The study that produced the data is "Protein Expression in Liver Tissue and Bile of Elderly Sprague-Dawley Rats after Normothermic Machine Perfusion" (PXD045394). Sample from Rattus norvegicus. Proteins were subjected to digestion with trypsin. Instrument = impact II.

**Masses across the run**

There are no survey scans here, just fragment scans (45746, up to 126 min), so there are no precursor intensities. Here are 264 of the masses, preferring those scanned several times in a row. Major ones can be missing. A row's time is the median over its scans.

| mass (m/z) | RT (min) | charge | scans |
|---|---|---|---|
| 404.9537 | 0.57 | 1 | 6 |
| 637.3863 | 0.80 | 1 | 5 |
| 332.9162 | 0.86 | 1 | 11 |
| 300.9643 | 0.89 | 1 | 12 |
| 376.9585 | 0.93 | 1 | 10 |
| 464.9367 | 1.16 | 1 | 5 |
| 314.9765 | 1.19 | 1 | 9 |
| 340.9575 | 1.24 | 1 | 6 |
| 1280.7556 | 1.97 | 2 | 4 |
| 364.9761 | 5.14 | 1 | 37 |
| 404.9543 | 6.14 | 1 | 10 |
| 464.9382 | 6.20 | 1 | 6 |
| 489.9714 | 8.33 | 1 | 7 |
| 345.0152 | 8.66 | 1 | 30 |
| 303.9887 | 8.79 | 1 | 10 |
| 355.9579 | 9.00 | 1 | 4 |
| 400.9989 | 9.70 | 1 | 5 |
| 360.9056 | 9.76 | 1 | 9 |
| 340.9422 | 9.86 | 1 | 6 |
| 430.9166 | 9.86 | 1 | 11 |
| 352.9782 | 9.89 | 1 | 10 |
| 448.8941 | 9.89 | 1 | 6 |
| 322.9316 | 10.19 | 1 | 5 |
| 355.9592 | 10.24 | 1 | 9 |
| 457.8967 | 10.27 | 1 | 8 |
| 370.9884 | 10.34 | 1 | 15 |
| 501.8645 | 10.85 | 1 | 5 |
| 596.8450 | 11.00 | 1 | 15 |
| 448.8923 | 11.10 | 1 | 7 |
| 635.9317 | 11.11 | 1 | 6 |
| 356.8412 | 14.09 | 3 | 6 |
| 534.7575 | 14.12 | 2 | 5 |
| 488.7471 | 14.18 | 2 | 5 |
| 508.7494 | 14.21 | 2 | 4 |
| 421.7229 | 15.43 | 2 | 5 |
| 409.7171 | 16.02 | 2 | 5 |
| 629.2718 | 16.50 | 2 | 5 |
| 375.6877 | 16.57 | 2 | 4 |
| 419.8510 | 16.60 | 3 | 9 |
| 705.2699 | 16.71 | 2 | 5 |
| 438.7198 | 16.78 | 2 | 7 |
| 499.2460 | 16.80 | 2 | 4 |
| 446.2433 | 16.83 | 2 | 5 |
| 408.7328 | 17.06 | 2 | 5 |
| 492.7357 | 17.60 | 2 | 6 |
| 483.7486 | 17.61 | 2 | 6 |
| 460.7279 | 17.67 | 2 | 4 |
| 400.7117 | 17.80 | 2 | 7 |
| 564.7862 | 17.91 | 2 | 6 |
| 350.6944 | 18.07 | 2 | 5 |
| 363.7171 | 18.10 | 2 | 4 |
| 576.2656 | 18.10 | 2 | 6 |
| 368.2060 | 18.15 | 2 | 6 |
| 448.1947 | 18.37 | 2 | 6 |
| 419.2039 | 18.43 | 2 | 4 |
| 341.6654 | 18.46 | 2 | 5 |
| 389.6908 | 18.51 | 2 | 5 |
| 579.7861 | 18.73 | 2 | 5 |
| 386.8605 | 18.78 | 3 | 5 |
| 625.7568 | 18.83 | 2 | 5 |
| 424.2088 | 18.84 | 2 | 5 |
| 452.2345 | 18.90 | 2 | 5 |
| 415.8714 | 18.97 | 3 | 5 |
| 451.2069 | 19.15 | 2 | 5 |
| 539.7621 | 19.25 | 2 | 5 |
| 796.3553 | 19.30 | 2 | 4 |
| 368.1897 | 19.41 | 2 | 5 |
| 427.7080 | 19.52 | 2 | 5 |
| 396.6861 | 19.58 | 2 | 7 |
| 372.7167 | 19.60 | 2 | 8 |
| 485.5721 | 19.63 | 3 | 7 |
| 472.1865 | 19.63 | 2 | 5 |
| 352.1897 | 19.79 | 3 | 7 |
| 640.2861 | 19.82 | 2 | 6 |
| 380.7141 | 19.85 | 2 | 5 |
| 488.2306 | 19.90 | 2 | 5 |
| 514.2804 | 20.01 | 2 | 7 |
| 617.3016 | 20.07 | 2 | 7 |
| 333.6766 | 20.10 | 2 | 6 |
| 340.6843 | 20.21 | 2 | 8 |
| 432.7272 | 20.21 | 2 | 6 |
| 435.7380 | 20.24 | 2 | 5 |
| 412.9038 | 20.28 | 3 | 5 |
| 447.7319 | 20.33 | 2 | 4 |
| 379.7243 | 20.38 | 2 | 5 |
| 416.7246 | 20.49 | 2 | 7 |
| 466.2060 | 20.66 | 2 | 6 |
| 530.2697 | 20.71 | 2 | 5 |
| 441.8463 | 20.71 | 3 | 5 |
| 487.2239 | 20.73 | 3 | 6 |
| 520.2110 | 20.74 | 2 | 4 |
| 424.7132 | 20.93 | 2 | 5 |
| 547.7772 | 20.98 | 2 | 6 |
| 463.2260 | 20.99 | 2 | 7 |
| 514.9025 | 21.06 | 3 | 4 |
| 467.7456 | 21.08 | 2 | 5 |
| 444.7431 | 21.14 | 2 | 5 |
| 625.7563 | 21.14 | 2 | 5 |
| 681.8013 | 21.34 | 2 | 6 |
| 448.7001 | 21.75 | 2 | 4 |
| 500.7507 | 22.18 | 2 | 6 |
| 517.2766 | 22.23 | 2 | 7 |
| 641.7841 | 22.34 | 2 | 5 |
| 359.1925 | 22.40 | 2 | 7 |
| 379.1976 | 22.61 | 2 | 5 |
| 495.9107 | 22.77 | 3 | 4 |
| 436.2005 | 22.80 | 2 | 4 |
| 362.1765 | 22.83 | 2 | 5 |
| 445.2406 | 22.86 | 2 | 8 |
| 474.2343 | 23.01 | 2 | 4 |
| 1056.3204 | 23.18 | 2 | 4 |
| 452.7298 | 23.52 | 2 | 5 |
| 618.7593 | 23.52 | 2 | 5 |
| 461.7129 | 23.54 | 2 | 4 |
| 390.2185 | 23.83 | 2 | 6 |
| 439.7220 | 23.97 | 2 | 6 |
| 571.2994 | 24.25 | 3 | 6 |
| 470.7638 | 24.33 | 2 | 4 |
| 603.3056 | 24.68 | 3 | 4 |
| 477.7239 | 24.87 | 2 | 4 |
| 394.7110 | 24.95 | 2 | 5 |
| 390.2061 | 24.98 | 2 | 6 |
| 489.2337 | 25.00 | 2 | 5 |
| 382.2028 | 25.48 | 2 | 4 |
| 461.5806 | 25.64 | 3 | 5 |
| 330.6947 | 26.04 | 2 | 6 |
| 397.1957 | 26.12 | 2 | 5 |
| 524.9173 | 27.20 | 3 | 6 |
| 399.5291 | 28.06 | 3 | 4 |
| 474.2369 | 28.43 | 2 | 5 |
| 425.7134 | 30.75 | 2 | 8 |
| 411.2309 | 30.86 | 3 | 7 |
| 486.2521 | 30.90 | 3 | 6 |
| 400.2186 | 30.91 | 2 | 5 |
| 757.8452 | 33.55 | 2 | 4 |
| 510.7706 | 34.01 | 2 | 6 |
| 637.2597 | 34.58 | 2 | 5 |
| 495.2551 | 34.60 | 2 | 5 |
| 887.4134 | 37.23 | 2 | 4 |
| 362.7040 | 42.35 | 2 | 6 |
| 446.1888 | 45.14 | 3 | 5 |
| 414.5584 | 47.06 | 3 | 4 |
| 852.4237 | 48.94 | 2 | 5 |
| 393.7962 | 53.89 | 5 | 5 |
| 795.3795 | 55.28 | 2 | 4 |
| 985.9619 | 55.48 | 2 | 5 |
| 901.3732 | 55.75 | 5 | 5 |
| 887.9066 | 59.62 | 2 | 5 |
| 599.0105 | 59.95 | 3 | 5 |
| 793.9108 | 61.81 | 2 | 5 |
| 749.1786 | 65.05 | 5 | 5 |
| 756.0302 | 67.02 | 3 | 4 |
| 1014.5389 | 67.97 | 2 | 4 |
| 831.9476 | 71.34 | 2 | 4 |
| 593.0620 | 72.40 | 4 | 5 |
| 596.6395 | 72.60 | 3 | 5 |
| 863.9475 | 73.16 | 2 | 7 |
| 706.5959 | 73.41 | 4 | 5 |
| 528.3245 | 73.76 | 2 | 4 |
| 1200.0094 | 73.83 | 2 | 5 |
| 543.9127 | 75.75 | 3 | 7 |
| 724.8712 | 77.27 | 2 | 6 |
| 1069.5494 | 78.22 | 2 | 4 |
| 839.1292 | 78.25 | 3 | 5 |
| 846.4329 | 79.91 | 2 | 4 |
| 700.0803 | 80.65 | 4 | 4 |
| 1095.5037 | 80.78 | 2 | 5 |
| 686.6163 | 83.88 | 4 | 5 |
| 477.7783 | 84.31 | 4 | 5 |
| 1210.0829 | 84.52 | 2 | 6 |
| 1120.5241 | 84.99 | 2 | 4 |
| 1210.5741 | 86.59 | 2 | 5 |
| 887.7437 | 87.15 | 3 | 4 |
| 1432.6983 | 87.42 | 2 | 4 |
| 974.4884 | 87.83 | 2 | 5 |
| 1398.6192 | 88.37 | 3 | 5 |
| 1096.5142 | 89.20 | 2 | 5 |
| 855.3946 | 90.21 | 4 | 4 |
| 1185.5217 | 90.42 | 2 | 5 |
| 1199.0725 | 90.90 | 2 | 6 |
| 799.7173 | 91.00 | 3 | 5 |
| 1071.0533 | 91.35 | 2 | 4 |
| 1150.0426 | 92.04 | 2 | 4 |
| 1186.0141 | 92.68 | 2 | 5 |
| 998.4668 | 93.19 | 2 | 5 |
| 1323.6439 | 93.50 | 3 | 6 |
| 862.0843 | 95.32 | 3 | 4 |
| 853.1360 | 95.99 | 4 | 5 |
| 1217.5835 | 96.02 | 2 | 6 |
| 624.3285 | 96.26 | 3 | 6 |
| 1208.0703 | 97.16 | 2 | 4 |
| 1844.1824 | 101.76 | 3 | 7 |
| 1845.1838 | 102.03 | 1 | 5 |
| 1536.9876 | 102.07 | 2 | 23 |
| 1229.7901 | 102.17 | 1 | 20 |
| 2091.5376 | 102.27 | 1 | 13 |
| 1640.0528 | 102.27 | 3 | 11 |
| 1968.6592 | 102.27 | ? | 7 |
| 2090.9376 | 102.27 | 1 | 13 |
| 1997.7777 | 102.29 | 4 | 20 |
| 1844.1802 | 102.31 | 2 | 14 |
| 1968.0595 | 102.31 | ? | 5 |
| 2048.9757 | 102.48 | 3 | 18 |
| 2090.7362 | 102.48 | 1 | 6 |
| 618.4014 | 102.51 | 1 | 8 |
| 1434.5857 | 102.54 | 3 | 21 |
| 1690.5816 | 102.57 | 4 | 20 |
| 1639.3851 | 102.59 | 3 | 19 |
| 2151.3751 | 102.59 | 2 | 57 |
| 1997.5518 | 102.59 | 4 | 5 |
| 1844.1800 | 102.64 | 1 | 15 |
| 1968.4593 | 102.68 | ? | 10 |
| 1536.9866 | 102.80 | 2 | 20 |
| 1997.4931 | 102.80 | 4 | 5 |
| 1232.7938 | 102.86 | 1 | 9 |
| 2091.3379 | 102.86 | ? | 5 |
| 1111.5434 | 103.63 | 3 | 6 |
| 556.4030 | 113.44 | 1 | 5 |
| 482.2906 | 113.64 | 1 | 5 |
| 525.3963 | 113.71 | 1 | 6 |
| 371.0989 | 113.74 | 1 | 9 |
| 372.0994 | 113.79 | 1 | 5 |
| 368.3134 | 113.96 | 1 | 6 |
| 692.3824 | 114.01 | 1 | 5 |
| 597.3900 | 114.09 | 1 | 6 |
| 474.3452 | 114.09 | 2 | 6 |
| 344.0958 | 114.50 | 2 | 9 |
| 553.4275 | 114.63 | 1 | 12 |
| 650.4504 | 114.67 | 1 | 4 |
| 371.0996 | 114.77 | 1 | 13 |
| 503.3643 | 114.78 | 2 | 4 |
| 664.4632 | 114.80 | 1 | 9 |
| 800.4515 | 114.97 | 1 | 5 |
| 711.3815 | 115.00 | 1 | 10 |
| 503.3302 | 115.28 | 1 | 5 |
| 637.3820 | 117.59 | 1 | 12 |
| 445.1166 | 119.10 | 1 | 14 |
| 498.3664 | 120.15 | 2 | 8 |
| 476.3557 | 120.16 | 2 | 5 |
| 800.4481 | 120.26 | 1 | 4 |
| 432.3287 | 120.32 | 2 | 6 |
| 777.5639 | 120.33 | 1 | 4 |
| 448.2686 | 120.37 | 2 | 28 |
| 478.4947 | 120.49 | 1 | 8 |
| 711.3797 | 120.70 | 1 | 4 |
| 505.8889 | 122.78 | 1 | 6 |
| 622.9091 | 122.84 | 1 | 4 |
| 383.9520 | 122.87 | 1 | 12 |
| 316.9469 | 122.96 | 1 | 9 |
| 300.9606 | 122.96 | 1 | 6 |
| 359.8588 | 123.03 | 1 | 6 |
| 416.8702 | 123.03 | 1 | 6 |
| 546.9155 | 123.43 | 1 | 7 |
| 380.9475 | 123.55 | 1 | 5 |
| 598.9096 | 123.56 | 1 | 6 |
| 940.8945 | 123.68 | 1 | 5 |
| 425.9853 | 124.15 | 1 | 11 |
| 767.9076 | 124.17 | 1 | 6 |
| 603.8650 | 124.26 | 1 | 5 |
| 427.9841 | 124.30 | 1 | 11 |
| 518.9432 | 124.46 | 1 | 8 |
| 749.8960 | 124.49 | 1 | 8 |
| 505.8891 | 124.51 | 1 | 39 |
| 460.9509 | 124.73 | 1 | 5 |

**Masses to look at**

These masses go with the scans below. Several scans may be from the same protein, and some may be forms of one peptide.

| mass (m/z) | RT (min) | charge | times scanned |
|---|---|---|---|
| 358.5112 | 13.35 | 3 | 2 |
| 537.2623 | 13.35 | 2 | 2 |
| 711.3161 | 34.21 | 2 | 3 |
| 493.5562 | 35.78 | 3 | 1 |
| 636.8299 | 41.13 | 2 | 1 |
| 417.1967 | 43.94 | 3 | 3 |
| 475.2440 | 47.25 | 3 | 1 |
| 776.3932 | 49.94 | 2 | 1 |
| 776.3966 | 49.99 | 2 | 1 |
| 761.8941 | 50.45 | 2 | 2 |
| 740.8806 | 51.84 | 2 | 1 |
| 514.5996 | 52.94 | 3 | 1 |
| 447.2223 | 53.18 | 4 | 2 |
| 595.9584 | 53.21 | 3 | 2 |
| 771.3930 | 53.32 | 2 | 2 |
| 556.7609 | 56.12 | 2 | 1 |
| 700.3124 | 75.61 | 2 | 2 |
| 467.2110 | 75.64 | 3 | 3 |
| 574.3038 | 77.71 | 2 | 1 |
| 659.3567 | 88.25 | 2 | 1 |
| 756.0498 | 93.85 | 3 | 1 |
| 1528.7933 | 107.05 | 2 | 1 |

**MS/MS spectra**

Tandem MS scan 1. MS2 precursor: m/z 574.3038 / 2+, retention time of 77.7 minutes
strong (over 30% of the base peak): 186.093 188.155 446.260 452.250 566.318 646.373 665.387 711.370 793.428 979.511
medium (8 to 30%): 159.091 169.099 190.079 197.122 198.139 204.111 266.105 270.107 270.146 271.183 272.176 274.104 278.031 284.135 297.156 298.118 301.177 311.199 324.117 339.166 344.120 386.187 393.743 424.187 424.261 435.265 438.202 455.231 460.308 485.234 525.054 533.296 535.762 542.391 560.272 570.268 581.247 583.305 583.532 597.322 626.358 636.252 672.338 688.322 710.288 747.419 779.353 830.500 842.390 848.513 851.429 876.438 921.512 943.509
Labelled peaks:
- 435.265: y3
- 566.318: y4
- 665.387: y5
- 793.428: y6
- 979.511: y7
- 169.099: b2
- 159.091: immonium W
Shortlist:
1) APWQVMLFR (98%)
From: Prothrombin (F2, P18292)

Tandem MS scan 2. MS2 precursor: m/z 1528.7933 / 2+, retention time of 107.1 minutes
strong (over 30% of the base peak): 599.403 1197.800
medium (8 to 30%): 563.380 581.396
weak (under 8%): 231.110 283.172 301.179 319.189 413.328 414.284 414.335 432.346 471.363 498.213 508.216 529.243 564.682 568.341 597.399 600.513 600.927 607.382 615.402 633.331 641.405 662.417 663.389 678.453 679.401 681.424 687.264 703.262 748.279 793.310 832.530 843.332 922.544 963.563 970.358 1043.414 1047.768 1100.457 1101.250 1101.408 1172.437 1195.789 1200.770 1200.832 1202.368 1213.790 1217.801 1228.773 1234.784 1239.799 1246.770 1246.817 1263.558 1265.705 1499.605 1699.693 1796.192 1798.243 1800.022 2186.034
Labelled peaks:
- 568.341: y6
- 681.424: y7
- 1101.408: b10
- 1172.437: b11
- 1228.773: y12-17
- 748.279: b7-18
Shortlist:
1) ESFGEDTGFMAEVLNAIPILLQIPGLPGK (60%)
From: Cytochrome P450 2D26 (Cyp2d26, P10634), if the peptide is right

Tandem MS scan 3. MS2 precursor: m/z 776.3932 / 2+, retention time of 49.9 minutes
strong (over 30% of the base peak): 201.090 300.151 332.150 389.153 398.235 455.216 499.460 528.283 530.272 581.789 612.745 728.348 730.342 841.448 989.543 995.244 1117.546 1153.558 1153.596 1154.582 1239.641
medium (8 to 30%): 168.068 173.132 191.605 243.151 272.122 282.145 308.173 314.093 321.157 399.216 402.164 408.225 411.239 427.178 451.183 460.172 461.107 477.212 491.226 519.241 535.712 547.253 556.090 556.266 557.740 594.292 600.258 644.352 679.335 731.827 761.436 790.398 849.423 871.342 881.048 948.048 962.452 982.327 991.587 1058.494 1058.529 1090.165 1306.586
Labelled peaks: nothing assigned
Shortlist: unidentified

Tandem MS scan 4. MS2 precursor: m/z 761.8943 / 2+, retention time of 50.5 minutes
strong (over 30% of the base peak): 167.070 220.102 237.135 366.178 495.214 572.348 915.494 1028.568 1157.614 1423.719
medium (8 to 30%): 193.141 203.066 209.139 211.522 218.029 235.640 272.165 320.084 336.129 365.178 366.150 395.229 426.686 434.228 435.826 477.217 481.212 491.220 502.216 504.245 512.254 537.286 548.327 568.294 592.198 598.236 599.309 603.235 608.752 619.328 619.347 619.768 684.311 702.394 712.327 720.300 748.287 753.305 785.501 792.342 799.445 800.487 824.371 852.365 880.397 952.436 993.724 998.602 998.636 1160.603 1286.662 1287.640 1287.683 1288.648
Labelled peaks:
- 572.348: y5
- 915.494: y8
- 1028.568: y9
- 1157.614: y10
- 1286.662: y11
- 1423.719: y12
- 237.135: b2
- 366.178: b3
- 495.214: b4
- 852.365: b7
- 426.686: b7^2+
- 477.217: b4-18
- 209.139: a2
- 824.371: a7
Shortlist:
1) VHEEIDEVIGQVR (99%)
From: Cytochrome P450 2D26 (Cyp2d26, P10634)

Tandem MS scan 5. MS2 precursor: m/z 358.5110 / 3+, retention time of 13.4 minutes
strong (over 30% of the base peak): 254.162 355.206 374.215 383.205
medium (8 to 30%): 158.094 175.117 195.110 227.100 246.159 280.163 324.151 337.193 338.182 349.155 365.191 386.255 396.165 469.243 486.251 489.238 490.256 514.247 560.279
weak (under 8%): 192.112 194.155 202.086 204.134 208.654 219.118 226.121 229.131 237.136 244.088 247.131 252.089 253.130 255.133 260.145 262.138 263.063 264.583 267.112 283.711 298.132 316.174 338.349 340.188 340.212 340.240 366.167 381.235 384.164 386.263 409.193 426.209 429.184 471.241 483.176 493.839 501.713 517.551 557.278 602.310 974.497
Labelled peaks:
- 175.117: y1
- 246.159: y2
- 374.215: y3
- 489.238: y4
- 560.279: y5
- 254.162: b2
- 383.205: b3
- 514.247: b4
- 158.094: y1-17
- 229.131: y2-17
- 237.136: b2-17
- 365.191: b3-18
- 355.206: a3
- 486.251: a4
- 429.184: int PEMA
Shortlist:
1) RPEMADQAR (90%)
From: Cytochrome P450 2D26 (Cyp2d26, P10634) (or a close relative)

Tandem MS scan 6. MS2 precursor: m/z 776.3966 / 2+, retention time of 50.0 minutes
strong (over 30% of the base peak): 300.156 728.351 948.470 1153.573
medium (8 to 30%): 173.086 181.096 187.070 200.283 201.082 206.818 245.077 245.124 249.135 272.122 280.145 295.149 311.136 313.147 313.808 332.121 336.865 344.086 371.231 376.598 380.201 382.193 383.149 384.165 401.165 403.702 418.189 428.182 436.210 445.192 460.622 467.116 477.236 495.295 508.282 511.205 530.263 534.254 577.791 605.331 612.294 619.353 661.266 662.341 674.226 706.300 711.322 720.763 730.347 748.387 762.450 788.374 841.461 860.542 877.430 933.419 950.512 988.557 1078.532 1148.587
Labelled peaks:
- 728.351: y6
- 1153.573: y10
- 187.070: b2
- 300.156: b3
- 245.124: y2-17
- 711.322: y6-17
Shortlist:
1) ADIVPTNIPHMTSR (50%)
From: Cytochrome P450 2D26 (Cyp2d26, P10634), if the peptide is right

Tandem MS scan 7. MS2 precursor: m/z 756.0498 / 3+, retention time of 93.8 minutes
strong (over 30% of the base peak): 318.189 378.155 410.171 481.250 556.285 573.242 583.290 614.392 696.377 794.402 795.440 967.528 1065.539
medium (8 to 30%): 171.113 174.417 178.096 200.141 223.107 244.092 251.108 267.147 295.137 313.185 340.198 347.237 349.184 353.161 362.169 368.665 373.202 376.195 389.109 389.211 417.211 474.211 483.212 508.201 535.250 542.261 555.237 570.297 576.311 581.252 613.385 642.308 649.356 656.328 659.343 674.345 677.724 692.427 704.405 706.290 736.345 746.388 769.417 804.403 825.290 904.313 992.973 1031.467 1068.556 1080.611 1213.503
Labelled peaks:
- 389.211: y5
- 583.290: y7
- 696.377: y8
- 795.440: y9
- 967.528: y11
- 1080.611: y12
- 794.402: y16^2+
- 171.113: b2
- 362.169: int FDV
- 410.171: int FFD
- 508.201: int YESQ
Shortlist:
1) GLFFDVYESQITAVLGHGGAGK (90%)
From: ATP binding cassette subfamily A member 6 (Abca6, M0R890)

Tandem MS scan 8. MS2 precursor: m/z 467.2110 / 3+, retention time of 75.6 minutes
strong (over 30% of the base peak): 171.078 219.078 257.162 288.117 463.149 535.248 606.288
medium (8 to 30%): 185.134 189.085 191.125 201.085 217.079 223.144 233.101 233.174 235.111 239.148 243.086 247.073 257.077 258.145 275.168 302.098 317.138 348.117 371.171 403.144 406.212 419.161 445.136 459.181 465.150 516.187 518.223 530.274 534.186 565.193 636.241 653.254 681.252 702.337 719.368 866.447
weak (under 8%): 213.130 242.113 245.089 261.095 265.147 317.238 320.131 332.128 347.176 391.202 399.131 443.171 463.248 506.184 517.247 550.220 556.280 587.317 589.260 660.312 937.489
Labelled peaks:
- 275.168: y2
- 406.212: y3
- 535.248: y4
- 606.288: y5
- 719.368: y6
- 866.447: y7
- 937.489: y8
- 247.073: b2
- 348.117: b3
- 463.149: b4
- 534.186: b5
- 681.252: b6
- 257.162: y2-18
- 258.145: y2-17
- 517.247: y4-18
- 518.223: y4-17
- 589.260: y5-17
- 702.337: y6-17
- 445.136: b4-18
- 219.078: a2
- 320.131: a3
- 653.254: a6
- 189.085: int TD-28
- 201.085: int AE
- 217.079: int TD
- 288.117: int TDA
- 332.128: int AEM
Shortlist:
1) DMTDAFLAEMQK (99%)
From: Cytochrome P450 2D26 (Cyp2d26, P10634)

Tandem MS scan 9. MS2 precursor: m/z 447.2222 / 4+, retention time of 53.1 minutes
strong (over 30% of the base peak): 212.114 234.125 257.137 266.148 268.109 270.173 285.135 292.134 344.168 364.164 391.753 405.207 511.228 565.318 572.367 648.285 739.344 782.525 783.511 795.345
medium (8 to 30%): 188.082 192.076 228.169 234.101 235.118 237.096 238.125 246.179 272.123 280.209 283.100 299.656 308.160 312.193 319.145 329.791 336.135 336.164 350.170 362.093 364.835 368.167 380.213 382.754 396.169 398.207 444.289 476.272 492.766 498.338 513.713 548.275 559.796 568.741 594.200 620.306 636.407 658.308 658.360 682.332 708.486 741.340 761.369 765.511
Labelled peaks:
- 246.179: y2
- 285.135: b2
- 511.228: b4
- 648.285: b5
- 795.345: b6
- 228.169: y2-18
- 257.137: a2
Shortlist:
1) FHPEHFLDAQGNFVK (90%)
From: Cytochrome P450 2D26 (Cyp2d26, P10634) (or a close relative)

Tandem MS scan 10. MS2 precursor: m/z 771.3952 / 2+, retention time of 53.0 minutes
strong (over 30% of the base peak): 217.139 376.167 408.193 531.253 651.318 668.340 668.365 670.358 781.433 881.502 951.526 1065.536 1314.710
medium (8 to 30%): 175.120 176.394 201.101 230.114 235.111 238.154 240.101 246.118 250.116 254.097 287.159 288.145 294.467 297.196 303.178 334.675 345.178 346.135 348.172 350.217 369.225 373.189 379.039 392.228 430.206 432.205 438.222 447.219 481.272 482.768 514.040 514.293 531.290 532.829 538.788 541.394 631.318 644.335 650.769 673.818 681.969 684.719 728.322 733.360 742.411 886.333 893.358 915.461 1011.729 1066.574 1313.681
Labelled peaks:
- 175.120: y1
- 303.178: y2
- 531.290: y4
- 668.340: y5
- 781.433: y6
- 951.526: y8
- 1313.681: y11
- 376.167: b3
- 651.318: y5-17
- 348.172: a3
- 350.217: int VIH
- 531.253: int PFTNA
Shortlist:
1) MPFTNAVIHEVQR (99%)
From: Cytochrome P450 2D26 (Cyp2d26, P10634) (or a close relative)

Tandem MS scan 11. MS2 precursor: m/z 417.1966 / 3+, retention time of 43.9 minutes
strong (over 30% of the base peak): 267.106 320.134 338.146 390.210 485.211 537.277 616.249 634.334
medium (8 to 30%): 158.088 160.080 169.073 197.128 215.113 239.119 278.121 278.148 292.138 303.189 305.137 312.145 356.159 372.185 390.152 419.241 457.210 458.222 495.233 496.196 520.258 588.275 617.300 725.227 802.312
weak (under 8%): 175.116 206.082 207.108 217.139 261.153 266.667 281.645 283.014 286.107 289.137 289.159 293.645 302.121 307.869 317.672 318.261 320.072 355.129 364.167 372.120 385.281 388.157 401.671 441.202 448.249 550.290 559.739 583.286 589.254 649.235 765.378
Labelled peaks:
- 175.116: y1
- 390.210: y4
- 537.277: y5
- 634.334: y6
- 317.672: y6^2+
- 765.378: y7
- 267.106: b2
- 338.146: b3
- 485.211: b4
- 616.249: b5
- 215.113: y2-17
- 520.258: y5-17
- 617.300: y6-17
- 320.134: b3-18
- 239.119: a2
Shortlist:
1) HEAFMPFSAGR (99%)
From: Cytochrome P450 2D26 (Cyp2d26, P10634) (or a close relative)

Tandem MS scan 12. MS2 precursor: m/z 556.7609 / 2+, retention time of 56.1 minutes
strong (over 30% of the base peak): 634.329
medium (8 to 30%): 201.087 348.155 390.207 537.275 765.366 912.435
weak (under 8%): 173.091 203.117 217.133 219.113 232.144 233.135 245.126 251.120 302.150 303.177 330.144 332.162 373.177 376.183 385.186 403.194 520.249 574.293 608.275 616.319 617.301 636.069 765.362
Compared with scan 11, the neutral mass is about 137.06 Da lighter. The peaks in common include that scan's y4, y5, y6 and y7. Moved by the same mass: scan 11's b3 to 201.087 (b2 here), b4 to 348.155 (b3 here).
Labelled peaks:
- 232.144: y2
- 303.177: y3
- 390.207: y4
- 537.275: y5
- 634.329: y6
- 765.366: y7
- 912.435: y8
- 201.087: b2
- 348.155: b3
- 373.177: y4-17
- 520.249: y5-17
- 616.319: y6-18
- 617.301: y6-17
- 330.144: b3-18
- 173.091: a2
- 217.133: int PF-28
- 219.113: int AF
- 245.126: int PF
- 332.162: int PFS
- 403.194: int PFSA
Shortlist:
1) EAFMPFSAGR (99%)
From: Cytochrome P450 2D26 (Cyp2d26, P10634) (or a close relative)

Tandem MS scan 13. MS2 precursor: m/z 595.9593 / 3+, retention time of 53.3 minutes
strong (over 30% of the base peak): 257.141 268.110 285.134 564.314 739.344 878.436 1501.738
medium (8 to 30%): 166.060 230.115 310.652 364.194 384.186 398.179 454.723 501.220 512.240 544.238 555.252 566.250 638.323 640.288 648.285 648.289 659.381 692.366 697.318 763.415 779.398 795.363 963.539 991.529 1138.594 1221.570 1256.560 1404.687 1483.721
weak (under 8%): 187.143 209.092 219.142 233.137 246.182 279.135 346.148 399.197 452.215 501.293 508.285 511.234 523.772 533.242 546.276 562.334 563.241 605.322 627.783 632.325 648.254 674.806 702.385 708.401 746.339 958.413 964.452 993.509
The same neutral mass as scan 9, in a different charge state and at about the same time. Shared peaks include that scan's b2, b4, b5, b6 and y2.
Labelled peaks:
- 246.182: y2
- 564.314: y5
- 692.366: y6
- 763.415: y7
- 878.436: y8
- 991.529: y9
- 1138.594: y10
- 638.323: y11^2+
- 1404.687: y12
- 1501.738: y13
- 285.134: b2
- 511.234: b4
- 648.289: b5
- 795.363: b6
- 398.179: b6^2+
- 454.723: b7^2+
- 512.240: b8^2+
- 640.288: b11^2+
- 697.318: b12^2+
- 1483.721: y13-18
- 257.141: a2
- 501.220: int HPEH
- 739.344: int PEHFLD
Shortlist:
1) FHPEHFLDAQGNFVK (99%)
From: Cytochrome P450 2D26 (Cyp2d26, P10634) (or a close relative)

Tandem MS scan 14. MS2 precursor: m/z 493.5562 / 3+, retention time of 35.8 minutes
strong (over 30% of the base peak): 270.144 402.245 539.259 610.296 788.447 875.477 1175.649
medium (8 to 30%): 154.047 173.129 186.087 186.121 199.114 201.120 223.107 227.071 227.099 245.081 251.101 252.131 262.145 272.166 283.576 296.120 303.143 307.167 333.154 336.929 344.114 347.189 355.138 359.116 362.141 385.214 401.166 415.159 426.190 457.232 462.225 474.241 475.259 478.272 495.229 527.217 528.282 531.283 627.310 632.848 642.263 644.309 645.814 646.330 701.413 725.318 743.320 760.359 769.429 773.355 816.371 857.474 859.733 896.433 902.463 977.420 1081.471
Labelled peaks:
- 402.245: y3
- 531.283: y4
- 760.359: y6
- 1081.471: y9
- 385.214: y3-17
- 743.320: y6-17
- 977.420: y8-17
Shortlist:
1) GNPESSFNDENLR (90%)
From: Cytochrome P450 2D26 (Cyp2d26, P10634) (or a close relative)

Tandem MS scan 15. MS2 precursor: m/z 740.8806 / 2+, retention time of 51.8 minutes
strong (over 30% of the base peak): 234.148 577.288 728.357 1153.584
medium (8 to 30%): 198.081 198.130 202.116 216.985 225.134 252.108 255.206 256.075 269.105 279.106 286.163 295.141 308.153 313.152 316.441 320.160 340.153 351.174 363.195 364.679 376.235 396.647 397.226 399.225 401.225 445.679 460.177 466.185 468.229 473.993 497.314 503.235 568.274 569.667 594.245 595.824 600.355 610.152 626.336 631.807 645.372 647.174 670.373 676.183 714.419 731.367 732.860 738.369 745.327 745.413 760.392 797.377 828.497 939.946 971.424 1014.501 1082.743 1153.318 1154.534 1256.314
Labelled peaks: nothing assigned
Shortlist: unknown

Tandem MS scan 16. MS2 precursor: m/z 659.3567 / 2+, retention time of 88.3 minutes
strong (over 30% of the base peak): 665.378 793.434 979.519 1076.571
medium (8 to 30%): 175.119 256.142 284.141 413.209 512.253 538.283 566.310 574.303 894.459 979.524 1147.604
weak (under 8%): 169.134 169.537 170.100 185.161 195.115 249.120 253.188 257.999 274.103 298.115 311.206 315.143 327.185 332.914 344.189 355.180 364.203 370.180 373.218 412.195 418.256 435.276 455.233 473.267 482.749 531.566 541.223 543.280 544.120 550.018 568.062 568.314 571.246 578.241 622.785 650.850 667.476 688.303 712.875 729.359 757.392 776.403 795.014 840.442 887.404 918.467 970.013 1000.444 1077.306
Relative to scan 1, the neutral mass is about 170.11 Da heavier. Recurring here: scan 1's y3, y4, y5, y6 and y7.
Labelled peaks:
- 175.119: y1
- 435.276: y3
- 566.310: y4
- 665.378: y5
- 793.434: y6
- 979.519: y7
- 1076.571: y8
- 1147.604: y9
- 574.303: y9^2+
- 776.403: y6-17
- 650.850: precursor-17^2+
- 315.143: int WQ
- 412.195: int PWQ
Shortlist:
1) GIAPWQVMLFR (99%)
From: Prothrombin (F2, P18292)

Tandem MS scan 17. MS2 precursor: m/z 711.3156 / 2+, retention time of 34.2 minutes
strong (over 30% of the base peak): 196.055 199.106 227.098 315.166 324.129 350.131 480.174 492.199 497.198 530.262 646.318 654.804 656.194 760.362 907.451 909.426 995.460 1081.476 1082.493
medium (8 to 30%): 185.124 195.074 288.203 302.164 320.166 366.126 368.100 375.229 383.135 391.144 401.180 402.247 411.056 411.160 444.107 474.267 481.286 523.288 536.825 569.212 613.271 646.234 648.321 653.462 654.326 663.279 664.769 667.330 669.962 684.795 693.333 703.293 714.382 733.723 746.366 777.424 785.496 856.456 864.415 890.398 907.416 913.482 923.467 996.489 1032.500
Compared with scan 14, the neutral mass is about 57.03 Da lighter. The peaks in common include scan 14's y3, y6 and y9.
Labelled peaks:
- 288.203: y2
- 402.247: y3
- 646.318: y5
- 760.362: y6
- 907.416: y7
- 1081.476: y9
- 890.398: y7-17
- 195.074: b2-17
- 497.198: b5-18
Shortlist:
1) NPESSFNDENLR (99%)
From: Cytochrome P450 2D26 (Cyp2d26, P10634) (or a close relative)

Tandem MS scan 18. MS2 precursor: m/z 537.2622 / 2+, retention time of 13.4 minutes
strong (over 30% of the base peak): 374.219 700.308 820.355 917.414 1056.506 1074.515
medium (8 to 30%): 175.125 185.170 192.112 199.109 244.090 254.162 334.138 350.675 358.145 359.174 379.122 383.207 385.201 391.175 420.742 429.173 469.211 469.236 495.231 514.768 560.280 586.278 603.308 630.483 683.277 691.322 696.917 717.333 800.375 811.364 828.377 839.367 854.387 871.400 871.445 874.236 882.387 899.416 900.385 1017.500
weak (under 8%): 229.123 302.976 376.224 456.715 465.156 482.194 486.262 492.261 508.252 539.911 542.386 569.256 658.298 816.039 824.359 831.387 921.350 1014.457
The same neutral mass as scan 5, at another charge and at about the same time. Shared peaks include that scan's b2, b3, y3 and y5.
Labelled peaks:
- 374.219: y3
- 560.280: y5
- 691.322: y6
- 820.355: y7
- 917.414: y8
- 254.162: b2
- 383.207: b3
- 700.308: b6
- 828.377: b7
- 899.416: b8
- 900.385: y8-17
- 683.277: b6-17
- 882.387: b8-17
- 800.375: a7
- 358.145: int PEM
Shortlist:
1) RPEMADQAR (99%)
From: Cytochrome P450 2D26 (Cyp2d26, P10634) (or a close relative)

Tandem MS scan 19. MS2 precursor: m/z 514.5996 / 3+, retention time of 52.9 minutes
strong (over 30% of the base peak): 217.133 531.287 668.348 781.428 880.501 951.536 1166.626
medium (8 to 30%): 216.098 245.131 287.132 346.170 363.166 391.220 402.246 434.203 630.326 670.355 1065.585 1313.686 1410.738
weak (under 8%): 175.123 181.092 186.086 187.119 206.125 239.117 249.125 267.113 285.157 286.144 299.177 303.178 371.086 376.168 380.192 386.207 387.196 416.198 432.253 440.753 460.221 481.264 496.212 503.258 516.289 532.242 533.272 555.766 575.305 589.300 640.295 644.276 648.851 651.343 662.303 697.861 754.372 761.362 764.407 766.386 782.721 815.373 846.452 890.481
The same neutral mass as scan 10, in a different charge state and at about the same time. Recurring here: scan 10's b3, y2, y4, y5, y6, y8 and y11.
Labelled peaks:
- 303.178: y2
- 402.246: y3
- 531.287: y4
- 668.348: y5
- 781.428: y6
- 391.220: y6^2+
- 880.501: y7
- 440.753: y7^2+
- 951.536: y8
- 1065.585: y9
- 1166.626: y10
- 1313.686: y11
- 1410.738: y12
- 376.168: b3
- 662.303: b6
- 761.362: b7
- 764.407: y6-17
- 575.305: y10-17^2+
- 644.276: b6-18
- 186.086: int NA
- 216.098: int TN
- 249.125: int FT
- 285.157: int NAV
- 363.166: int FTN
- 380.192: int IHE
- 434.203: int FTNA
- 460.221: int PFTN
- 630.326: int PFTNAV
Shortlist:
1) MPFTNAVIHEVQR (99%)
From: Cytochrome P450 2D26 (Cyp2d26, P10634) (or a close relative)

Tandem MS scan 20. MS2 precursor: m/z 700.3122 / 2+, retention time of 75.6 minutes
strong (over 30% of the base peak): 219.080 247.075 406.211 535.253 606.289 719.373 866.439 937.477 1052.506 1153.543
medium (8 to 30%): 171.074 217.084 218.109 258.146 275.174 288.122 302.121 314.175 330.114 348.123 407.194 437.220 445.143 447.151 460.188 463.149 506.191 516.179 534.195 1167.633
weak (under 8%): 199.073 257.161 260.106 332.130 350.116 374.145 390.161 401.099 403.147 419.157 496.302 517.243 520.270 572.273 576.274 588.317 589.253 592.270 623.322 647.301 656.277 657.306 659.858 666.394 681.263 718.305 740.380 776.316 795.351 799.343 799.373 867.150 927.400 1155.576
The same neutral mass as scan 8, at another charge and at about the same time. The peaks in common include that scan's b6, y2, y3, y4, y5, y6, y7 and y8.
Labelled peaks:
- 275.174: y2
- 406.211: y3
- 535.253: y4
- 606.289: y5
- 719.373: y6
- 866.439: y7
- 937.477: y8
- 1052.506: y9
- 1153.543: y10
- 247.075: b2
- 348.123: b3
- 463.149: b4
- 681.263: b6
- 257.161: y2-18
- 258.146: y2-17
- 517.243: y4-18
- 330.114: b3-18
- 445.143: b4-18
- 516.179: b5-18
- 776.316: b7-18
- 219.080: a2
- 199.073: int TD-18
- 217.084: int TD
- 260.106: int MQ
- 332.130: int AEM
- 419.157: int MTDA
- 460.188: int AEMQ
Shortlist:
1) DMTDAFLAEMQK (99%)
From: Cytochrome P450 2D26 (Cyp2d26, P10634)

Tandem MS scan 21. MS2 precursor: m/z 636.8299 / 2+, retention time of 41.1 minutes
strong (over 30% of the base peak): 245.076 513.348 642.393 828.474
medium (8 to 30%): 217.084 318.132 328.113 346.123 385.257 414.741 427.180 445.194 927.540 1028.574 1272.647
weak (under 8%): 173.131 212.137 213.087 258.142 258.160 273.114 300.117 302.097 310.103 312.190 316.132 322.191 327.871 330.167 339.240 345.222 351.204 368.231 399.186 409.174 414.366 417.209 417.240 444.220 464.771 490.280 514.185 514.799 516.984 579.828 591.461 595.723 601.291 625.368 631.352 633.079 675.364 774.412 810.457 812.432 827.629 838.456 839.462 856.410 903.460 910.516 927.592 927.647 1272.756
Labelled peaks:
- 385.257: y3
- 513.348: y4
- 642.393: y5
- 828.474: y6
- 414.741: y6^2+
- 927.540: y7
- 1028.574: y8
- 514.799: y8^2+
- 245.076: b2
- 346.123: b3
- 445.194: b4
- 368.231: y3-17
- 625.368: y5-17
- 810.457: y6-18
- 910.516: y7-17
- 328.113: b3-18
- 427.180: b4-18
- 217.084: a2
- 318.132: a3
- 330.167: int ETV
- 339.240: int KPL
Shortlist:
1) DETVWEKPLR (99%)
From: Cytochrome P450 2D26 (Cyp2d26, P10634) (or a close relative)

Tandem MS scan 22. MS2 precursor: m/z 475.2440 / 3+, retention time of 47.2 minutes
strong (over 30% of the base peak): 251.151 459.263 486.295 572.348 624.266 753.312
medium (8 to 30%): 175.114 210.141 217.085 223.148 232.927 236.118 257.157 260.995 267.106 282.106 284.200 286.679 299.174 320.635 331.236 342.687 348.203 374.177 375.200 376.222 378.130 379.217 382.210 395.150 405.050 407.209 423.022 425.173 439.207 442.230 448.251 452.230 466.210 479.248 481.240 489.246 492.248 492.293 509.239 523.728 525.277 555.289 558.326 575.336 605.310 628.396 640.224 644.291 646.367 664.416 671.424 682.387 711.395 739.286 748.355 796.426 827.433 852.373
Labelled peaks:
- 459.263: y4
- 572.348: y5
- 286.679: y5^2+
- 671.424: y6
- 267.106: b2
- 509.239: b4
- 624.266: b5
- 753.312: b6
- 852.373: b7
- 257.157: y2-17
- 481.240: a4
Shortlist:
1) HEEIDEVIGQVR (99%)
From: Cytochrome P450 2D26 (Cyp2d26, P10634)

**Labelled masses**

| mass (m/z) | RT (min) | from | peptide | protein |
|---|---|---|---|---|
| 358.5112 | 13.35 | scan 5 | RPEMADQAR | Cyp2d26 (or a close relative) |
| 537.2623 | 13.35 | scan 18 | RPEMADQAR | Cyp2d26 (or a close relative) |
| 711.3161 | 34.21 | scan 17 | NPESSFNDENLR | Cyp2d26 (or a close relative) |
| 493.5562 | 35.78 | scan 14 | GNPESSFNDENLR | Cyp2d26 (or a close relative) |
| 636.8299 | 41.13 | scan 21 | DETVWEKPLR | Cyp2d26 (or a close relative) |
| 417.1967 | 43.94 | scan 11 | HEAFMPFSAGR | Cyp2d26 (or a close relative) |
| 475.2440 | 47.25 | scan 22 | HEEIDEVIGQVR | Cyp2d26 |
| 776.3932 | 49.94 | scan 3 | no label | - |
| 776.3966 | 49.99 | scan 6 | ADIVPTNIPHMTSR (uncertain) | Cyp2d26, if the peptide is right |
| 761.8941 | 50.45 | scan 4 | VHEEIDEVIGQVR | Cyp2d26 |
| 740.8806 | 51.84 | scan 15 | no label | - |
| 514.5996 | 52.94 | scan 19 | MPFTNAVIHEVQR | Cyp2d26 (or a close relative) |
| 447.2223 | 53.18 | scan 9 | FHPEHFLDAQGNFVK | Cyp2d26 (or a close relative) |
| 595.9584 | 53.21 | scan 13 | FHPEHFLDAQGNFVK | Cyp2d26 (or a close relative) |
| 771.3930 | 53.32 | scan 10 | MPFTNAVIHEVQR | Cyp2d26 (or a close relative) |
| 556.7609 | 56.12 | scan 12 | EAFMPFSAGR | Cyp2d26 (or a close relative) |
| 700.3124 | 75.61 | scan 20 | DMTDAFLAEMQK | Cyp2d26 |
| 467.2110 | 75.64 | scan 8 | DMTDAFLAEMQK | Cyp2d26 |
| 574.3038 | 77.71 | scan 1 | APWQVMLFR | F2 |
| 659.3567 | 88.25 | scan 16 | GIAPWQVMLFR | F2 |
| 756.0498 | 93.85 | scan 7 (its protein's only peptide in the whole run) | GLFFDVYESQITAVLGHGGAGK | Abca6 (rests on one peptide) |
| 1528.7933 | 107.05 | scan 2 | ESFGEDTGFMAEVLNAIPILLQIPGLPGK (uncertain) | Cyp2d26, if the peptide is right |

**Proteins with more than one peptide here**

- Scans 1 and 16: 2 peptides of Prothrombin (F2, P18292). These scans cover residues 369-379 of its 617 residues.
- Scans 4, 5, 8, 9, 10, 11, 12, 13, 14, 17, 18, 19, 20, 21 and 22: 11 peptides of Cytochrome P450 2D26 (Cyp2d26, P10634). These scans cover residues 273-284, 287-299, 334-368 and 408-443 of its 500 residues. 8 of the peptides could also come from a close relative. Scans 2 and 6 may belong here too.